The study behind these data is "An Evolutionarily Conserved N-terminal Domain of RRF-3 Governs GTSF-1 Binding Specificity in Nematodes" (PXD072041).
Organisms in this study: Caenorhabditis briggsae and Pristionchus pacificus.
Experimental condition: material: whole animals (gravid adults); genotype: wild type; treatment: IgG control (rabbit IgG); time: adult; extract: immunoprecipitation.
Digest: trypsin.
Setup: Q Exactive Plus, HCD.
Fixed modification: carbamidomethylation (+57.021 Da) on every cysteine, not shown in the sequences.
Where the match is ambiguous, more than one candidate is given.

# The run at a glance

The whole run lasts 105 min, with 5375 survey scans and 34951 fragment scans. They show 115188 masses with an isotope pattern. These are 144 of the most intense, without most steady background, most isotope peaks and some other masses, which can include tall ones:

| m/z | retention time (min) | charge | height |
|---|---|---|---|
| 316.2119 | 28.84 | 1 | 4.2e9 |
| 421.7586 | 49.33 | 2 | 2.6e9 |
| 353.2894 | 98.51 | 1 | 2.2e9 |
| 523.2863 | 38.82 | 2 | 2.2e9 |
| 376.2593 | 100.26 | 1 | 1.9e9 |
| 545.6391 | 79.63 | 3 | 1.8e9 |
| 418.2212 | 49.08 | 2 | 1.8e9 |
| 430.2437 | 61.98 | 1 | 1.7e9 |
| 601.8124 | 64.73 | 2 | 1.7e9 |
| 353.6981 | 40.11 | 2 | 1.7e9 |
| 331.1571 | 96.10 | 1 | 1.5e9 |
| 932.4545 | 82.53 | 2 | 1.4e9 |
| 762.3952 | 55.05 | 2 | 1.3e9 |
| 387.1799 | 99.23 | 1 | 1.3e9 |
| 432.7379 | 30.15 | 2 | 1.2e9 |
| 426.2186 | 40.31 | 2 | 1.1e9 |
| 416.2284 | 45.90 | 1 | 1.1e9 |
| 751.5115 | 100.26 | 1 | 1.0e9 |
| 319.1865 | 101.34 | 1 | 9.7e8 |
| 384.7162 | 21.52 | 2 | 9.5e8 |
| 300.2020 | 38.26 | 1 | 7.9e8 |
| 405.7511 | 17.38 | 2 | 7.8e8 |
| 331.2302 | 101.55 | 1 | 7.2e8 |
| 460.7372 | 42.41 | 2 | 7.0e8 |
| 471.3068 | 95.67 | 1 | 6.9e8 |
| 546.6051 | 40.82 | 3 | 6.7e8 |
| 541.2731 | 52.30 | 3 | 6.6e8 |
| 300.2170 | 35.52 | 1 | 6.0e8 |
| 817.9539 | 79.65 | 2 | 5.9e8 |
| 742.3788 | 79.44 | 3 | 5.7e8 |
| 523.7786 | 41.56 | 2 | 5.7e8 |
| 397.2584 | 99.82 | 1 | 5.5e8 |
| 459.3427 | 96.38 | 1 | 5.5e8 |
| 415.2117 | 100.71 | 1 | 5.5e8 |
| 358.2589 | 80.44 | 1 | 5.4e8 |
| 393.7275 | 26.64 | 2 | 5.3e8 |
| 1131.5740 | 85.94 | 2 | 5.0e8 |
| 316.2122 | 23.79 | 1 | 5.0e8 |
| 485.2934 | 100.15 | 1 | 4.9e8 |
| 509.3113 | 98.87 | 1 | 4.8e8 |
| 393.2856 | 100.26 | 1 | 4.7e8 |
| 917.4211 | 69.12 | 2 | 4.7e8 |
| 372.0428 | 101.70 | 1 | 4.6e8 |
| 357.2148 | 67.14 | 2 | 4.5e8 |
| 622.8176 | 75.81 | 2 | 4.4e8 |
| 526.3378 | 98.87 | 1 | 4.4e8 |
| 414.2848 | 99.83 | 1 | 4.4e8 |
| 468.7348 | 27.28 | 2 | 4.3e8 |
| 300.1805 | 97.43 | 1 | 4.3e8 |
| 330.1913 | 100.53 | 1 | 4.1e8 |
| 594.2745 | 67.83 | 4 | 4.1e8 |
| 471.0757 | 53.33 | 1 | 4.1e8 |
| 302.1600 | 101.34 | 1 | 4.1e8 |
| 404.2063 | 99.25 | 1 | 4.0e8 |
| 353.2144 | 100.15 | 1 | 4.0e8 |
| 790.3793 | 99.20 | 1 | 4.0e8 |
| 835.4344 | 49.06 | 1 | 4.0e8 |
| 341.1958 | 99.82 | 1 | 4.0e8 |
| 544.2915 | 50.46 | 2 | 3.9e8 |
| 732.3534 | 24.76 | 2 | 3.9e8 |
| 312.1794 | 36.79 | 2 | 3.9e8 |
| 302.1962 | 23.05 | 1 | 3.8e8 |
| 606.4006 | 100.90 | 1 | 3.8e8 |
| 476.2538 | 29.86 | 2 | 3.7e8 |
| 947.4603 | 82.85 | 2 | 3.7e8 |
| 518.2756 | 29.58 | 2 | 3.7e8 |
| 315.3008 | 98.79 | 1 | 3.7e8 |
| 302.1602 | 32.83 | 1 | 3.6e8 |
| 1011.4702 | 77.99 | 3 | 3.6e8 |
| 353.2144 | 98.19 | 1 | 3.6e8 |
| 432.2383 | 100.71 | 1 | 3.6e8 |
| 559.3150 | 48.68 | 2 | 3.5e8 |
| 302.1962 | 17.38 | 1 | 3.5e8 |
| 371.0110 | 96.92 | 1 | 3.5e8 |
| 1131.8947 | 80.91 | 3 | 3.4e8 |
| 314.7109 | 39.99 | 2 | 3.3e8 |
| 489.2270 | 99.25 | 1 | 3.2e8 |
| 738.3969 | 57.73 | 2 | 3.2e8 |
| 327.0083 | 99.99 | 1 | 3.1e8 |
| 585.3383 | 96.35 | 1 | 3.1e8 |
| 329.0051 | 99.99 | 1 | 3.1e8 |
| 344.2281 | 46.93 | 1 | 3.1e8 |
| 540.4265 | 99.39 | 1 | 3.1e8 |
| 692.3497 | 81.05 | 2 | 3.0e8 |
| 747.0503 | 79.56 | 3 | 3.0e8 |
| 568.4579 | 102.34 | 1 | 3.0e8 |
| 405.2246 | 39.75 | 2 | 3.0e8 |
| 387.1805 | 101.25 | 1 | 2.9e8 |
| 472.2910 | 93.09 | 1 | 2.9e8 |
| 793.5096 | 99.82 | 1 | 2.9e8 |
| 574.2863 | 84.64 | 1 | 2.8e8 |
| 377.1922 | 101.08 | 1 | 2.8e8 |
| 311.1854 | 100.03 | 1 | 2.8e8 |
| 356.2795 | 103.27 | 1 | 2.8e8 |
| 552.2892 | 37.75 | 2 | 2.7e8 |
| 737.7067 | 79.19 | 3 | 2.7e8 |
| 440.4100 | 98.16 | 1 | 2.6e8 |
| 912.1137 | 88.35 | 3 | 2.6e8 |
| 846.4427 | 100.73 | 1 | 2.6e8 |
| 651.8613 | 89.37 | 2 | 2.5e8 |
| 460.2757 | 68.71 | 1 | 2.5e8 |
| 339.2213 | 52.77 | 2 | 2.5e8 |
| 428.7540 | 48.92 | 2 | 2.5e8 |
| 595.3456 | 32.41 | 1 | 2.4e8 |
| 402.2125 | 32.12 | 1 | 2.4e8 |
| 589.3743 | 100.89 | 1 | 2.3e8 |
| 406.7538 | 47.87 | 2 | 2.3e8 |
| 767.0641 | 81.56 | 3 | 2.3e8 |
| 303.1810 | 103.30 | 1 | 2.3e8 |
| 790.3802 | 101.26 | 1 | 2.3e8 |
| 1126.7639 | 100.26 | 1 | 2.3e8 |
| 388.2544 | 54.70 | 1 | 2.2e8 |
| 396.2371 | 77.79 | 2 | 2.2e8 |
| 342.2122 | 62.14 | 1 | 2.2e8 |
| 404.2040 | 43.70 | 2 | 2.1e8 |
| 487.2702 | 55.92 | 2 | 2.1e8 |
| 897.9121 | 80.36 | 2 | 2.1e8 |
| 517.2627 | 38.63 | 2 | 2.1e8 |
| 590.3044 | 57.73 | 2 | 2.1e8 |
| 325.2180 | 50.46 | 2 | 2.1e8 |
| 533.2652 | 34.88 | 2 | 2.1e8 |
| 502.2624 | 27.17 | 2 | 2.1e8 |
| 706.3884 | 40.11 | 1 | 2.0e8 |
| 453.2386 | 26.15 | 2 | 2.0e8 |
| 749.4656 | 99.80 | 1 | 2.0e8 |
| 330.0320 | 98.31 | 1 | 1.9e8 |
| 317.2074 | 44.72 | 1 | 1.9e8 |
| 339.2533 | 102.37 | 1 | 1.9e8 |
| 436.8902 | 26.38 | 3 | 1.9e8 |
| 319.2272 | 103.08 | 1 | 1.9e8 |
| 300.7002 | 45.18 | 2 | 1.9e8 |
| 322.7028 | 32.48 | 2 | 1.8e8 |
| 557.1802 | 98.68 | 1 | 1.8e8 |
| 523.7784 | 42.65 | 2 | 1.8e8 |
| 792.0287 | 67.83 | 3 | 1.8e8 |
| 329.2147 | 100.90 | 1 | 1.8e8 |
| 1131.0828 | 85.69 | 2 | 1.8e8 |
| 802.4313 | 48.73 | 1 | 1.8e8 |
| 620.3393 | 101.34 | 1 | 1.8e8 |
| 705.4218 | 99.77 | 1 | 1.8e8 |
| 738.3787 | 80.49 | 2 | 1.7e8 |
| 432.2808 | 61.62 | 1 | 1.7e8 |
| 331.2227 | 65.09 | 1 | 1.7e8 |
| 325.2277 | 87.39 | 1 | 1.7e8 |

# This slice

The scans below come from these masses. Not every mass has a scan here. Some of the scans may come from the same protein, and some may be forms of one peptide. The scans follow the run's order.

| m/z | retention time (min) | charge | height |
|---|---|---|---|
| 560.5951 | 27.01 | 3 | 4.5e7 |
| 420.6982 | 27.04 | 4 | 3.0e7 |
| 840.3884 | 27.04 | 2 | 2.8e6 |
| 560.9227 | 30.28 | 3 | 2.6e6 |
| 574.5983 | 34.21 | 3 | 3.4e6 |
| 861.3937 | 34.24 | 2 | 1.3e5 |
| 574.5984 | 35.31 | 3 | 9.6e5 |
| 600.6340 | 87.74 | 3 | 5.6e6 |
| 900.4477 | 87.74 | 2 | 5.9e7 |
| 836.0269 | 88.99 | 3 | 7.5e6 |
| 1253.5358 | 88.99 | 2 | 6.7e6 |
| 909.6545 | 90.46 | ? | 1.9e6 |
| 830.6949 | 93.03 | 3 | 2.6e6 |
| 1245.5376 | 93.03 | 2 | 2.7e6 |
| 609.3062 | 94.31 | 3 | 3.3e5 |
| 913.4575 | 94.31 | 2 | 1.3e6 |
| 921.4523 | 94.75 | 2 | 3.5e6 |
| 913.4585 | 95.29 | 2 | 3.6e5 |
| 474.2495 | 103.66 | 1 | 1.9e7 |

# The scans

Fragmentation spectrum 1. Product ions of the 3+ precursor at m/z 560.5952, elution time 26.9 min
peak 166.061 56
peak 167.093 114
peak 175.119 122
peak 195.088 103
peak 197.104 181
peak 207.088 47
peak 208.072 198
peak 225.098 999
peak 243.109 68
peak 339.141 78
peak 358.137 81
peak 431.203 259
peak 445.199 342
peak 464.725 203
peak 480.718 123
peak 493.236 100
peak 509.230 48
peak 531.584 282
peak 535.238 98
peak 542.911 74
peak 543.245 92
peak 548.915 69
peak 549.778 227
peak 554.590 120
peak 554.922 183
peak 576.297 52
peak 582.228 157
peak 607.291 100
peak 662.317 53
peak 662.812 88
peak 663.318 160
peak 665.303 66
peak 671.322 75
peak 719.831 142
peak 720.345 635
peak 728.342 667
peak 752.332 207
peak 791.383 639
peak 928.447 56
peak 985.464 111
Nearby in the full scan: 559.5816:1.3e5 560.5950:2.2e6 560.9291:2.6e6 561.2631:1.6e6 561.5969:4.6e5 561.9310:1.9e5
Fragment ions: 175.119: y1+ +R; 576.297: y4+ +CLQ; 720.345: y6+ +GS; 791.383: y7+ +A; 928.447: y8+ +H; 464.725: y8++; 985.464: y9+ +G; 493.236: y9++; 549.778: y10++ +L; 607.291: y11++ +D; 671.322: y12++ +Q; 728.342: y13++ +N; 531.584: y14+++ +H; 225.098: b2+ +SH; 339.141: b3+ +N; 582.228: b5+ +QD; 752.332: b7+ +LG; 445.199: b8++ +H; 480.718: b9++ +A; 509.230: b10++ +G; 662.317: y12-H2O++; 662.812: y12-NH3++; 719.831: y13-NH3++; 207.088: b2-H2O+; 197.104: a2+; 554.590: p-H2O+++; 554.922: p-NH3+++; 167.093: int. GH-CO; 195.088: int. GH; 243.109: int. NQ; 358.137: int. NQD
Likeliest peptide: SHNQDLGHAGSCLQR [almost certain]
From: Let-2 (WBGene00107315, A0A2A6C679, Pristionchus pacificus)

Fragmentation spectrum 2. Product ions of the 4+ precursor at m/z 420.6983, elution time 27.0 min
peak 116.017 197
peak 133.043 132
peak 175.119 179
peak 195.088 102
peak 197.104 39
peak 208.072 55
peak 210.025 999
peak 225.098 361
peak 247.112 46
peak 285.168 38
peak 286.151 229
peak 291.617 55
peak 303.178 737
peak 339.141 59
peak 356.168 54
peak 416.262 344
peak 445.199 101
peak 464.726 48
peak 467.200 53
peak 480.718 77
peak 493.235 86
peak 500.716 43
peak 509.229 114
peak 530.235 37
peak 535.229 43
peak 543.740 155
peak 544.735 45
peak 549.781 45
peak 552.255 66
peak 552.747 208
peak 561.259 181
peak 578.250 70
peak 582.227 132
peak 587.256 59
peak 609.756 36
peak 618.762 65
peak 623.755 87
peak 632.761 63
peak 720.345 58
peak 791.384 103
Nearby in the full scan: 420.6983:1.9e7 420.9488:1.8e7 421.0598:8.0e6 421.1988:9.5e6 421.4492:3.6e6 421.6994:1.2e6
Same neutral mass as scan 1, at another charge and at about the same time. Shared peaks include that scan's b9++, b10++, y1+, y6+, y7+, y8++, y9++ and y10++.
Fragment ions: 175.119: y1+ +R; 303.178: y2+ +Q; 416.262: y3+ +L; 720.345: y6+ +GSC; 791.384: y7+ +A; 464.726: y8++ +H; 493.235: y9++ +G; 549.781: y10++ +L; 225.098: b2+ +SH; 339.141: b3+ +N; 467.200: b4+ +Q; 582.227: b5+ +D; 291.617: b5++; 445.199: b8++ +LGH; 480.718: b9++ +A; 509.229: b10++ +G; 552.747: b11++ +S; 632.761: b12++ +C; 285.168: y2-H2O+; 286.151: y2-NH3+; 500.716: b10-NH3++; 543.740: b11-H2O++; 623.755: b12-H2O++; 197.104: a2+; 195.088: int. GH; 133.043: Imm-C(cam)
Likeliest peptide: SHNQDLGHAGSCLQR [almost certain]
From: Let-2 (WBGene00107315, A0A2A6C679, Pristionchus pacificus)

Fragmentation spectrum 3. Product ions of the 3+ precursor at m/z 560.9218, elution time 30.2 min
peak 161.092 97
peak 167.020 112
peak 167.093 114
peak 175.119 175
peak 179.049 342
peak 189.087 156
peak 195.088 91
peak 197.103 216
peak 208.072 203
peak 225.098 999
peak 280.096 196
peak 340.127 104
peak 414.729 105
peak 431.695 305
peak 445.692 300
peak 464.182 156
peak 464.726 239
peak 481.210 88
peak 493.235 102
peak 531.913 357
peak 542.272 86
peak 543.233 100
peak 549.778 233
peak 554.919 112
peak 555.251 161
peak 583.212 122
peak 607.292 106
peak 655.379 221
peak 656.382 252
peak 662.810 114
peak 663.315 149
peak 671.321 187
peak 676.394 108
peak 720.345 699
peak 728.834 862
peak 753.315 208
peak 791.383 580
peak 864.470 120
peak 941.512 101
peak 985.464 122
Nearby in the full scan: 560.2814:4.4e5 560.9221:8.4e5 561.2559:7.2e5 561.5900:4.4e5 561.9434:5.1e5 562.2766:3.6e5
Relative to scan 2, the neutral mass is about 0.98 Da heavier. Shared peaks include scan 2's b2+, y1+, y6+, y7+, y8++, y9++ and y10++. Moved by the same mass, divided by the ion's charge: scan 2's b3+ to 340.127, b5+ to 583.212, b8++ to 445.692, b9++ to 481.210.
Fragment ions: 175.119: y1+ +R; 720.345: y6+; 791.383: y7+ +A; 464.726: y8++ +H; 985.464: y9+ +G; 493.235: y9++; 549.778: y10++ +L; 607.292: y11++ +D; 671.321: y12++ +Q; 728.834: y13++ +N[+0.9840]; 531.913: y14+++ +H; 225.098: b2+ +SH; 340.127: b3+ +N[+0.9840]; 583.212: b5+ +QD; 753.315: b7+ +LG; 445.692: b8++ +H; 481.210: b9++ +A; 662.810: y12-NH3++; 197.103: a2+; 554.919: p-H2O+++; 555.251: p-NH3+++; 167.093: int. GH-CO; 195.088: int. GH; 663.315: y12-NH3++ isotope
Likeliest peptide: SHN[+0.9840]QDLGHAGSCLQR [almost certain]
From: Let-2 (WBGene00107315, A0A2A6C679, Pristionchus pacificus)

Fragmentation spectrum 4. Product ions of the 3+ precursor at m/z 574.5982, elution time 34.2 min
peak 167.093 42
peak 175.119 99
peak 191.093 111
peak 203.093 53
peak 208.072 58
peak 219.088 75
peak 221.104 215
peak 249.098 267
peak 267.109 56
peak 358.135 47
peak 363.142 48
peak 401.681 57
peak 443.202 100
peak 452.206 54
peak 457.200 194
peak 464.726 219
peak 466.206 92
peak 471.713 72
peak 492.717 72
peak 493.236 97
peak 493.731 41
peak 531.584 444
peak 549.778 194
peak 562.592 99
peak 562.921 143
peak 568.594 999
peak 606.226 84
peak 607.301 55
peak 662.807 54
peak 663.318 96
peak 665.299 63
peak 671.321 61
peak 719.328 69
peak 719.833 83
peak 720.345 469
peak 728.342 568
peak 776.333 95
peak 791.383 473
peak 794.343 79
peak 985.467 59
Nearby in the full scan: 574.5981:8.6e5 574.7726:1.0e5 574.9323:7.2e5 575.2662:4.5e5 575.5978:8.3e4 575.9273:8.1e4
Compared with scan 2, this peptide measures about 42.01 Da heavier. The peaks in common include that scan's y1+, y6+, y7+, y8++, y9++ and y10++. Shifted by that mass, divided by the ion's charge: scan 2's b2+ to 267.109, b8++ to 466.206.
Fragment ions: 175.119: y1+ +R; 720.345: y6+; 791.383: y7+ +A; 464.726: y8++ +H; 985.467: y9+ +G; 493.236: y9++; 549.778: y10++ +L; 671.321: y12++ +QD; 728.342: y13++ +N; 531.584: y14+++ +H; 267.109: b2+ +[+42.0106]-SH; 794.343: b7+; 466.206: b8++ +H; 662.807: y12-NH3++; 719.833: y13-NH3++; 249.098: b2-H2O+; 363.142: b3-H2O+; 606.226: b5-H2O+; 776.333: b7-H2O+; 457.200: b8-H2O++; 492.717: b9-H2O++; 568.594: p-H2O+++; 358.135: int. NQD
Likeliest peptide: [+42.0106]-SHNQDLGHAGSCLQR [highly likely]
From: Let-2 (WBGene00107315, A0A2A6C679, Pristionchus pacificus)

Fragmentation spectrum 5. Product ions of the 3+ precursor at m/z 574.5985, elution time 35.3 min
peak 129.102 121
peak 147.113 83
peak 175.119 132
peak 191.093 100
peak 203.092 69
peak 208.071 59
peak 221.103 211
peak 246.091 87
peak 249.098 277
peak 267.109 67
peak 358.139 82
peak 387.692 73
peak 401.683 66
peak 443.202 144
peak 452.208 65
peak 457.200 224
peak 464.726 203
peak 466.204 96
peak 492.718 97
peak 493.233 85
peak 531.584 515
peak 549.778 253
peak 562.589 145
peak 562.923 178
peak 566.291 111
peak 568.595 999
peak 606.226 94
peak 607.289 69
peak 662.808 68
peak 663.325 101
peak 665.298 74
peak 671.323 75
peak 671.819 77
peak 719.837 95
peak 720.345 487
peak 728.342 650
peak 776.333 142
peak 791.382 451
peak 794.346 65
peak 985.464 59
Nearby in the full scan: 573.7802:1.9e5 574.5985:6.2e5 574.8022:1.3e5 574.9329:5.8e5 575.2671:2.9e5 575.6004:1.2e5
Same precursor as scan 4. Recurring here: scan 4's y7+, y8++, y9+, y9++, y10++, y12++, y13++ and y14+++.
Fragment ions: 175.119: y1+ +R; 663.325: y5+; 720.345: y6+ +G; 791.382: y7+ +A; 464.726: y8++ +H; 985.464: y9+ +G; 493.233: y9++; 549.778: y10++ +L; 607.289: y11++ +D; 671.323: y12++ +Q; 728.342: y13++ +N; 531.584: y14+++ +H; 267.109: b2+ +[+42.0106]-SH; 794.346: b7+; 466.204: b8++ +H; 662.808: y12-NH3++; 249.098: b2-H2O+; 606.226: b5-H2O+; 776.333: b7-H2O+; 457.200: b8-H2O++; 492.718: b9-H2O++; 568.595: p-H2O+++; 358.139: int. NQD; 671.819: y12++ isotope
Likeliest peptide: [+42.0106]-SHNQDLGHAGSCLQR [highly likely]
From: Let-2 (WBGene00107315, A0A2A6C679, Pristionchus pacificus)

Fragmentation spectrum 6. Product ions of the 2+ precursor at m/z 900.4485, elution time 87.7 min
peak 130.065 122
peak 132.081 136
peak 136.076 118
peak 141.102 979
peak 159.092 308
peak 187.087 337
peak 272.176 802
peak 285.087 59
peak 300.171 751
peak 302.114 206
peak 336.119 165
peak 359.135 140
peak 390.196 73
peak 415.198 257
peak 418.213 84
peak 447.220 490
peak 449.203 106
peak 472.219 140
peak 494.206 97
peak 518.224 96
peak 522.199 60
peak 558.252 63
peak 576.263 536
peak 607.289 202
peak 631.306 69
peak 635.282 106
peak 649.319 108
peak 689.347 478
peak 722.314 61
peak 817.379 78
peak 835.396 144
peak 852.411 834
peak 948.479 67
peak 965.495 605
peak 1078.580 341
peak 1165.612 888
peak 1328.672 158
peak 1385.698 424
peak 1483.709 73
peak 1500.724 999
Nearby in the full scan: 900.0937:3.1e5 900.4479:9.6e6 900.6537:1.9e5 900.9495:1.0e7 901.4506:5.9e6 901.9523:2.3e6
Fragment ions: 390.196: y3+ +NEK; 447.220: y4+ +G; 576.263: y5+ +E; 689.347: y6+ +I; 852.411: y7+ +Y; 965.495: y8+ +L; 1078.580: y9+ +L; 1165.612: y10+ +S; 1328.672: y11+ +Y; 1385.698: y12+ +G; 1500.724: y13+ +D; 300.171: b2+ +LW; 415.198: b3+ +D; 472.219: b4+ +G; 635.282: b5+ +Y; 722.314: b6+ +S; 835.396: b7+ +L; 948.479: b8+ +L; 558.252: y5-H2O+; 1483.709: y13-NH3+; 272.176: a2+; 607.289: a5+; 302.114: int. WD; 336.119: int. DGY; 359.135: int. WDG; 522.199: int. WDGY; 136.076: Imm-Y; 159.092: Imm-W
Likeliest peptide: LWDGYSLLYIEGNEK [almost certain]
From: Let-2 (WBGene00107315, A0A2A6C679, Pristionchus pacificus)

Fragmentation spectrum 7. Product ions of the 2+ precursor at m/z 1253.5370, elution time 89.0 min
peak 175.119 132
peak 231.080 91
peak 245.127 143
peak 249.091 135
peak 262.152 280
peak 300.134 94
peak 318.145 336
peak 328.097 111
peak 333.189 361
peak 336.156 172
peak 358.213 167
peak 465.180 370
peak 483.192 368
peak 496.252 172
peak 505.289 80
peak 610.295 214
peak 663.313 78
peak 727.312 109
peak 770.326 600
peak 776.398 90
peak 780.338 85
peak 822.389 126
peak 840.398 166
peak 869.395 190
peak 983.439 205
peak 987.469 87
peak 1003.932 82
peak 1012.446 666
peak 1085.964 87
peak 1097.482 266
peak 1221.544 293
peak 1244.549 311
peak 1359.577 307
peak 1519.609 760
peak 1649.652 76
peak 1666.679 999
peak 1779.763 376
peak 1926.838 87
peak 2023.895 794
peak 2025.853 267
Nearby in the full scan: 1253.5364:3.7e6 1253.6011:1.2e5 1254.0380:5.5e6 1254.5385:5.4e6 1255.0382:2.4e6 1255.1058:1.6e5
Fragment ions: 175.119: y1+ +R; 262.152: y2+ +S; 333.189: y3+ +A; 496.252: y4+ +Y; 610.295: y5+ +N; 770.326: y6+ +C; 869.395: y7+ +V; 983.439: y8+ +N; 1097.482: y9+ +N; 1244.549: y10+ +F; 1359.577: y11+ +D; 1519.609: y12+ +C; 1666.679: y13+ +F; 1779.763: y14+ +L; 1926.838: y15+ +F; 2023.895: y16+ +P; 1012.446: y16++; 1085.964: y17++ +M[+15.9949]; 336.156: b3+ +FST; 483.192: b4+ +M[+15.9949]; 727.312: b6+ +PF; 840.398: b7+ +L; 987.469: b8+ +F; 245.127: y2-NH3+; 1649.652: y13-NH3+; 1003.932: y16-NH3++; 318.145: b3-H2O+; 465.180: b4-H2O+; 663.313: b6-CH4SO+; 776.398: b7-CH4SO+; 822.389: b7-H2O+; 1221.544: p-CH4SO++; 231.080: int. TM[+15.9949]-H2O; 249.091: int. TM[+15.9949]; 358.213: int. PFL; 780.338: int. PFLFCD
Likeliest peptide: FSTM[+15.9949]PFLFCDFNNVCNYASR [almost certain]
From: Let-2 (WBGene00107315, A0A2A6C679, Pristionchus pacificus)

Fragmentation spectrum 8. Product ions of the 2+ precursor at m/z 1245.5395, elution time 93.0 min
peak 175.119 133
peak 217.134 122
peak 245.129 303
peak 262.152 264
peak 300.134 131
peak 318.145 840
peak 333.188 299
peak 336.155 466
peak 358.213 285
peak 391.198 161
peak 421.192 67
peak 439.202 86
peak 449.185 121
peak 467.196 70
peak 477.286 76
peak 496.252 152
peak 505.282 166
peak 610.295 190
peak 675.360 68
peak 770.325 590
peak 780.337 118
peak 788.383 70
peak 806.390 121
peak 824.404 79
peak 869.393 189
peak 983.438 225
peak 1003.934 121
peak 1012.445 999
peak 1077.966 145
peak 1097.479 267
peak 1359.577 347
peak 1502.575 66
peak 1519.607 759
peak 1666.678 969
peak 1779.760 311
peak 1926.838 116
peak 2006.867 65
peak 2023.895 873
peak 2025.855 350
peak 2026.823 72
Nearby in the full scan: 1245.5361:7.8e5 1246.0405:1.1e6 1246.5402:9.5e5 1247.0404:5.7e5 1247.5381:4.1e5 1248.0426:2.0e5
Compared with scan 7, the neutral mass is about 15.99 Da lighter. The peaks in common include scan 7's y9+, y11+, y12+, y13+, y14+, y15+, y16+ and y16++. Shifted by that mass, divided by the ion's charge: scan 7's b4+ to 467.196, b7+ to 824.404, y17++ to 1077.966.
Fragment ions: 175.119: y1+ +R; 262.152: y2+ +S; 333.188: y3+ +A; 496.252: y4+ +Y; 610.295: y5+ +N; 770.325: y6+ +C; 869.393: y7+ +V; 983.438: y8+ +N; 1097.479: y9+ +N; 1359.577: y11+ +DF; 1519.607: y12+ +C; 1666.678: y13+ +F; 1779.760: y14+ +L; 1926.838: y15+ +F; 2023.895: y16+ +P; 1012.445: y16++; 1077.966: y17++ +M; 336.155: b3+ +FST; 467.196: b4+ +M; 824.404: b7+ +PFL; 1502.575: y12-NH3+; 2006.867: y16-NH3+; 1003.934: y16-NH3++; 318.145: b3-H2O+; 449.185: b4-H2O+; 806.390: b7-H2O+; 439.202: a4+; 217.134: int. PF-CO; 245.129: int. PF; 358.213: int. PFL; 421.192: int. LFC; 505.282: int. PFLF; 780.337: int. PFLFCD
Likeliest peptide: FSTMPFLFCDFNNVCNYASR [almost certain]
From: Let-2 (WBGene00107315, A0A2A6C679, Pristionchus pacificus)

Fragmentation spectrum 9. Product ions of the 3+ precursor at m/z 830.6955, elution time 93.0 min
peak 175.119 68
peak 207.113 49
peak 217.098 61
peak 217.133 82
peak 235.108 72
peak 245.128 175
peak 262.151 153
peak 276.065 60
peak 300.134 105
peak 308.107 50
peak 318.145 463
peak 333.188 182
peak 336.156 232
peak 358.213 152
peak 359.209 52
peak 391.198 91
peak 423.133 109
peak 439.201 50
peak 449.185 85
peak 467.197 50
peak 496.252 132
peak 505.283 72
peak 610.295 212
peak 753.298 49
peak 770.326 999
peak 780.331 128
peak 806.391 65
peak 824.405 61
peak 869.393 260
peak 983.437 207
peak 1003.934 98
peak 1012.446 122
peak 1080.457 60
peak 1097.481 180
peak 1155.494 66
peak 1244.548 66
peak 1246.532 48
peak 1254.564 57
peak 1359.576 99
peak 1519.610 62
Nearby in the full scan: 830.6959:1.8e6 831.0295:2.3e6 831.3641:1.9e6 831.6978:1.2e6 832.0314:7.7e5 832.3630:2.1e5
Same neutral mass as scan 8, in a different charge state and at about the same time. Recurring here: that scan's y5+, y6+, y7+, y8+, y9+, y11+, y12+ and y16++.
Fragment ions: 175.119: y1+ +R; 262.151: y2+ +S; 333.188: y3+ +A; 496.252: y4+ +Y; 610.295: y5+ +N; 770.326: y6+ +C; 869.393: y7+ +V; 983.437: y8+ +N; 1097.481: y9+ +N; 1244.548: y10+ +F; 1359.576: y11+ +D; 1519.610: y12+ +C; 1012.446: y16++; 235.108: b2+ +FS; 336.156: b3+ +T; 467.197: b4+ +M; 824.405: b7+ +PFL; 1246.532: b10+ +FCD; 753.298: y6-NH3+; 1080.457: y9-NH3+; 1003.934: y16-NH3++; 217.098: b2-H2O+; 318.145: b3-H2O+; 449.185: b4-H2O+; 806.391: b7-H2O+; 207.113: a2+; 439.201: a4+; 217.133: int. PF-CO; 245.128: int. PF; 276.065: int. CD; 308.107: int. FC; 358.213: int. PFL; 423.133: int. FCD; 505.283: int. PFLF
Likeliest peptide: FSTMPFLFCDFNNVCNYASR [almost certain]
From: Let-2 (WBGene00107315, A0A2A6C679, Pristionchus pacificus)

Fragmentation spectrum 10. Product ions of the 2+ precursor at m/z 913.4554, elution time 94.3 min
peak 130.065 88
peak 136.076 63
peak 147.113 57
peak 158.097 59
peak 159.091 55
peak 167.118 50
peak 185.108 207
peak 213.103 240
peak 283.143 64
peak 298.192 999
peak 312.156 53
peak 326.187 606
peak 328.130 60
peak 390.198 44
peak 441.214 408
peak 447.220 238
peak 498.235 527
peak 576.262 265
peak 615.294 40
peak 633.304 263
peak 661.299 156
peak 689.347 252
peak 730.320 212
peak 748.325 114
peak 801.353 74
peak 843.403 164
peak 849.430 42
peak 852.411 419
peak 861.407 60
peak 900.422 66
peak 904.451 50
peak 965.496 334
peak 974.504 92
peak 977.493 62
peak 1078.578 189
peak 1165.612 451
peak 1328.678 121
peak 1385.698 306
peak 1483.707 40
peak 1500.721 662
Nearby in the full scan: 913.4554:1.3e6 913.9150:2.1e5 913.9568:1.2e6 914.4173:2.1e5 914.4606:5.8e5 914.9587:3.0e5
Against scan 6, the neutral mass is about 26.01 Da heavier. Shared peaks include scan 6's y6+, y7+, y8+, y9+, y10+, y11+, y12+ and y13+. Shifted by that mass: scan 6's b2+ to 326.187, b3+ to 441.214, b4+ to 498.235, b5+ to 661.299, b6+ to 748.325.
Fragment ions: 147.113: y1+ +K; 390.198: y3+ +NE; 447.220: y4+ +G; 576.262: y5+ +E; 689.347: y6+ +I; 852.411: y7+ +Y; 965.496: y8+ +L; 1078.578: y9+ +L; 1165.612: y10+ +S; 1328.678: y11+ +Y; 1385.698: y12+ +G; 1500.721: y13+ +D; 326.187: b2+ +[+26.0157]-LW; 441.214: b3+ +D; 498.235: b4+ +G; 661.299: b5+ +Y; 748.325: b6+ +S; 861.407: b7+ +L; 974.504: b8+ +L; 1483.707: y13-NH3+; 730.320: b6-H2O+; 843.403: b7-H2O+; 298.192: a2+; 633.304: a5+; 904.451: p-H2O++; 136.076: Imm-Y; 159.091: Imm-W
Likeliest peptide: [+26.0157]-LWDGYSLLYIEGNEK [highly likely]
From: Let-2 (WBGene00107315, A0A2A6C679, Pristionchus pacificus)

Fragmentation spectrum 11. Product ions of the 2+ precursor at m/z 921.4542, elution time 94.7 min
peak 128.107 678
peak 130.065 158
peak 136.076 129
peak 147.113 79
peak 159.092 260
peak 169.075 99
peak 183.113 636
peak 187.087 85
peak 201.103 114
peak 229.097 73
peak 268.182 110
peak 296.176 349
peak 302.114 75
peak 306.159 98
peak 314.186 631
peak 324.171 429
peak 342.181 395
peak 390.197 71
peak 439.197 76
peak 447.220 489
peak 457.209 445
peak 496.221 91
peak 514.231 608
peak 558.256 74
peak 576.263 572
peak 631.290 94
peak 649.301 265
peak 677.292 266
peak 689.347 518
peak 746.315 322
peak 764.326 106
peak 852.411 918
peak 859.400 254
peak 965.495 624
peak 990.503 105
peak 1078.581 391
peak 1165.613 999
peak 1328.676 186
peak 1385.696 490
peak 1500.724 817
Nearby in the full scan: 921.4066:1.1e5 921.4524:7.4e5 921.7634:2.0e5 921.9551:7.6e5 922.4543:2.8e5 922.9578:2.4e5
Compared with scan 6, the neutral mass is about 42.01 Da heavier. Shared peaks include scan 6's y6+, y7+, y8+, y9+, y10+, y11+, y12+ and y13+. Moved by the same mass: scan 6's b2+ to 342.181, b3+ to 457.209, b4+ to 514.231, b5+ to 677.292, b6+ to 764.326.
Fragment ions: 147.113: y1+ +K; 390.197: y3+ +NE; 447.220: y4+ +G; 576.263: y5+ +E; 689.347: y6+ +I; 852.411: y7+ +Y; 965.495: y8+ +L; 1078.581: y9+ +L; 1165.613: y10+ +S; 1328.676: y11+ +Y; 1385.696: y12+ +G; 1500.724: y13+ +D; 342.181: b2+ +[+42.0106]-LW; 457.209: b3+ +D; 514.231: b4+ +G; 677.292: b5+ +Y; 764.326: b6+ +S; 990.503: b8+ +LL; 558.256: y5-H2O+; 324.171: b2-H2O+; 439.197: b3-H2O+; 496.221: b4-H2O+; 746.315: b6-H2O+; 859.400: b7-H2O+; 128.107: a1+; 314.186: a2+; 649.301: a5+; 302.114: int. WD; 136.076: Imm-Y; 159.092: Imm-W
Likeliest peptide: [+42.0106]-LWDGYSLLYIEGNEK [more likely than not]
From: Let-2 (WBGene00107315, A0A2A6C679, Pristionchus pacificus), if the peptide is right

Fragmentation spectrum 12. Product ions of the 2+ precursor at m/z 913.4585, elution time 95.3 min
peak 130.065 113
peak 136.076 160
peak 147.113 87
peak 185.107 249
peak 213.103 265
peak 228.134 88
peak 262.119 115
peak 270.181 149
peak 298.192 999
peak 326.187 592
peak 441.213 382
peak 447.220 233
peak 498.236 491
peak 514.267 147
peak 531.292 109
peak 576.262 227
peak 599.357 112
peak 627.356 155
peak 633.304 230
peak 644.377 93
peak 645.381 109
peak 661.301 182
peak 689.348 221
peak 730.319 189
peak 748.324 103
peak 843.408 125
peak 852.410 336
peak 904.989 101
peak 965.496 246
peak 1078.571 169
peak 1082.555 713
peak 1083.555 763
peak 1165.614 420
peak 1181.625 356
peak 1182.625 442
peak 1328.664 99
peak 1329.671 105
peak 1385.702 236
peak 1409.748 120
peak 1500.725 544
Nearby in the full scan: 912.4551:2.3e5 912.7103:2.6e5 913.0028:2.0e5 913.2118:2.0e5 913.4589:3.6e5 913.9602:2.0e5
Same precursor as scan 10. The peaks in common include that scan's y6+, y7+, y8+, y9+, y10+, y11+, y12+ and y13+.
Fragment ions: 147.113: y1+ +K; 447.220: y4+ +GNE; 576.262: y5+ +E; 689.348: y6+ +I; 852.410: y7+ +Y; 965.496: y8+ +L; 1078.571: y9+ +L; 1165.614: y10+ +S; 1328.664: y11+ +Y; 1385.702: y12+ +G; 1500.725: y13+ +D; 326.187: b2+ +[+26.0157]-LW; 441.213: b3+ +D; 498.236: b4+ +G; 661.301: b5+ +Y; 748.324: b6+ +S; 730.319: b6-H2O+; 843.408: b7-H2O+; 298.192: a2+; 633.304: a5+; 136.076: Imm-Y; 1329.671: y11+ isotope
Likeliest peptide: [+26.0157]-LWDGYSLLYIEGNEK [highly likely]
From: Let-2 (WBGene00107315, A0A2A6C679, Pristionchus pacificus)

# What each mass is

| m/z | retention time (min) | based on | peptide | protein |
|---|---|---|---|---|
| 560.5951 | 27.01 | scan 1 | SHNQDLGHAGSCLQR | Let-2 (A0A2A6C679) |
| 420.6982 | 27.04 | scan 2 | SHNQDLGHAGSCLQR | Let-2 (A0A2A6C679) |
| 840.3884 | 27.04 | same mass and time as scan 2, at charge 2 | SHNQDLGHAGSCLQR | Let-2 (A0A2A6C679) |
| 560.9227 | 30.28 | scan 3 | SHN[+0.9840]QDLGHAGSCLQR | Let-2 (A0A2A6C679) |
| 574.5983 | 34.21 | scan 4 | [+42.0106]-SHNQDLGHAGSCLQR | Let-2 (A0A2A6C679) |
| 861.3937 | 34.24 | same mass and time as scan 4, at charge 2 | [+42.0106]-SHNQDLGHAGSCLQR | Let-2 (A0A2A6C679) |
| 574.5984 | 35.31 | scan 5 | [+42.0106]-SHNQDLGHAGSCLQR | Let-2 (A0A2A6C679) |
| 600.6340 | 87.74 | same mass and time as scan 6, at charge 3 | LWDGYSLLYIEGNEK | Let-2 (A0A2A6C679) |
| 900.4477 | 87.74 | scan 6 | LWDGYSLLYIEGNEK | Let-2 (A0A2A6C679) |
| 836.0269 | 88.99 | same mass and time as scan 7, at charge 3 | FSTM[+15.9949]PFLFCDFNNVCNYASR | Let-2 (A0A2A6C679) |
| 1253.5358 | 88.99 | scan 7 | FSTM[+15.9949]PFLFCDFNNVCNYASR | Let-2 (A0A2A6C679) |
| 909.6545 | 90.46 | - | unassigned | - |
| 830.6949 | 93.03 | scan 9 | FSTMPFLFCDFNNVCNYASR | Let-2 (A0A2A6C679) |
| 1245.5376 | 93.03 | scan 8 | FSTMPFLFCDFNNVCNYASR | Let-2 (A0A2A6C679) |
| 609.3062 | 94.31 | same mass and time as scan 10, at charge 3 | [+26.0157]-LWDGYSLLYIEGNEK | Let-2 (A0A2A6C679) |
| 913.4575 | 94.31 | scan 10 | [+26.0157]-LWDGYSLLYIEGNEK | Let-2 (A0A2A6C679) |
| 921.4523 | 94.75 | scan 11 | [+42.0106]-LWDGYSLLYIEGNEK (uncertain) | Let-2 (A0A2A6C679), if the peptide is right |
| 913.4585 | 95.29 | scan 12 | [+26.0157]-LWDGYSLLYIEGNEK | Let-2 (A0A2A6C679) |
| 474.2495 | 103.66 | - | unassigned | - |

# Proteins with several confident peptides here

- Scans 1, 2, 3, 4, 5, 6, 7, 8, 9, 10 and 12: 3 peptides of Let-2 (WBGene00107315, A0A2A6C679, Pristionchus pacificus). These scans cover residues 1549-1598 of its 1754 residues. Scan 11 may belong here too.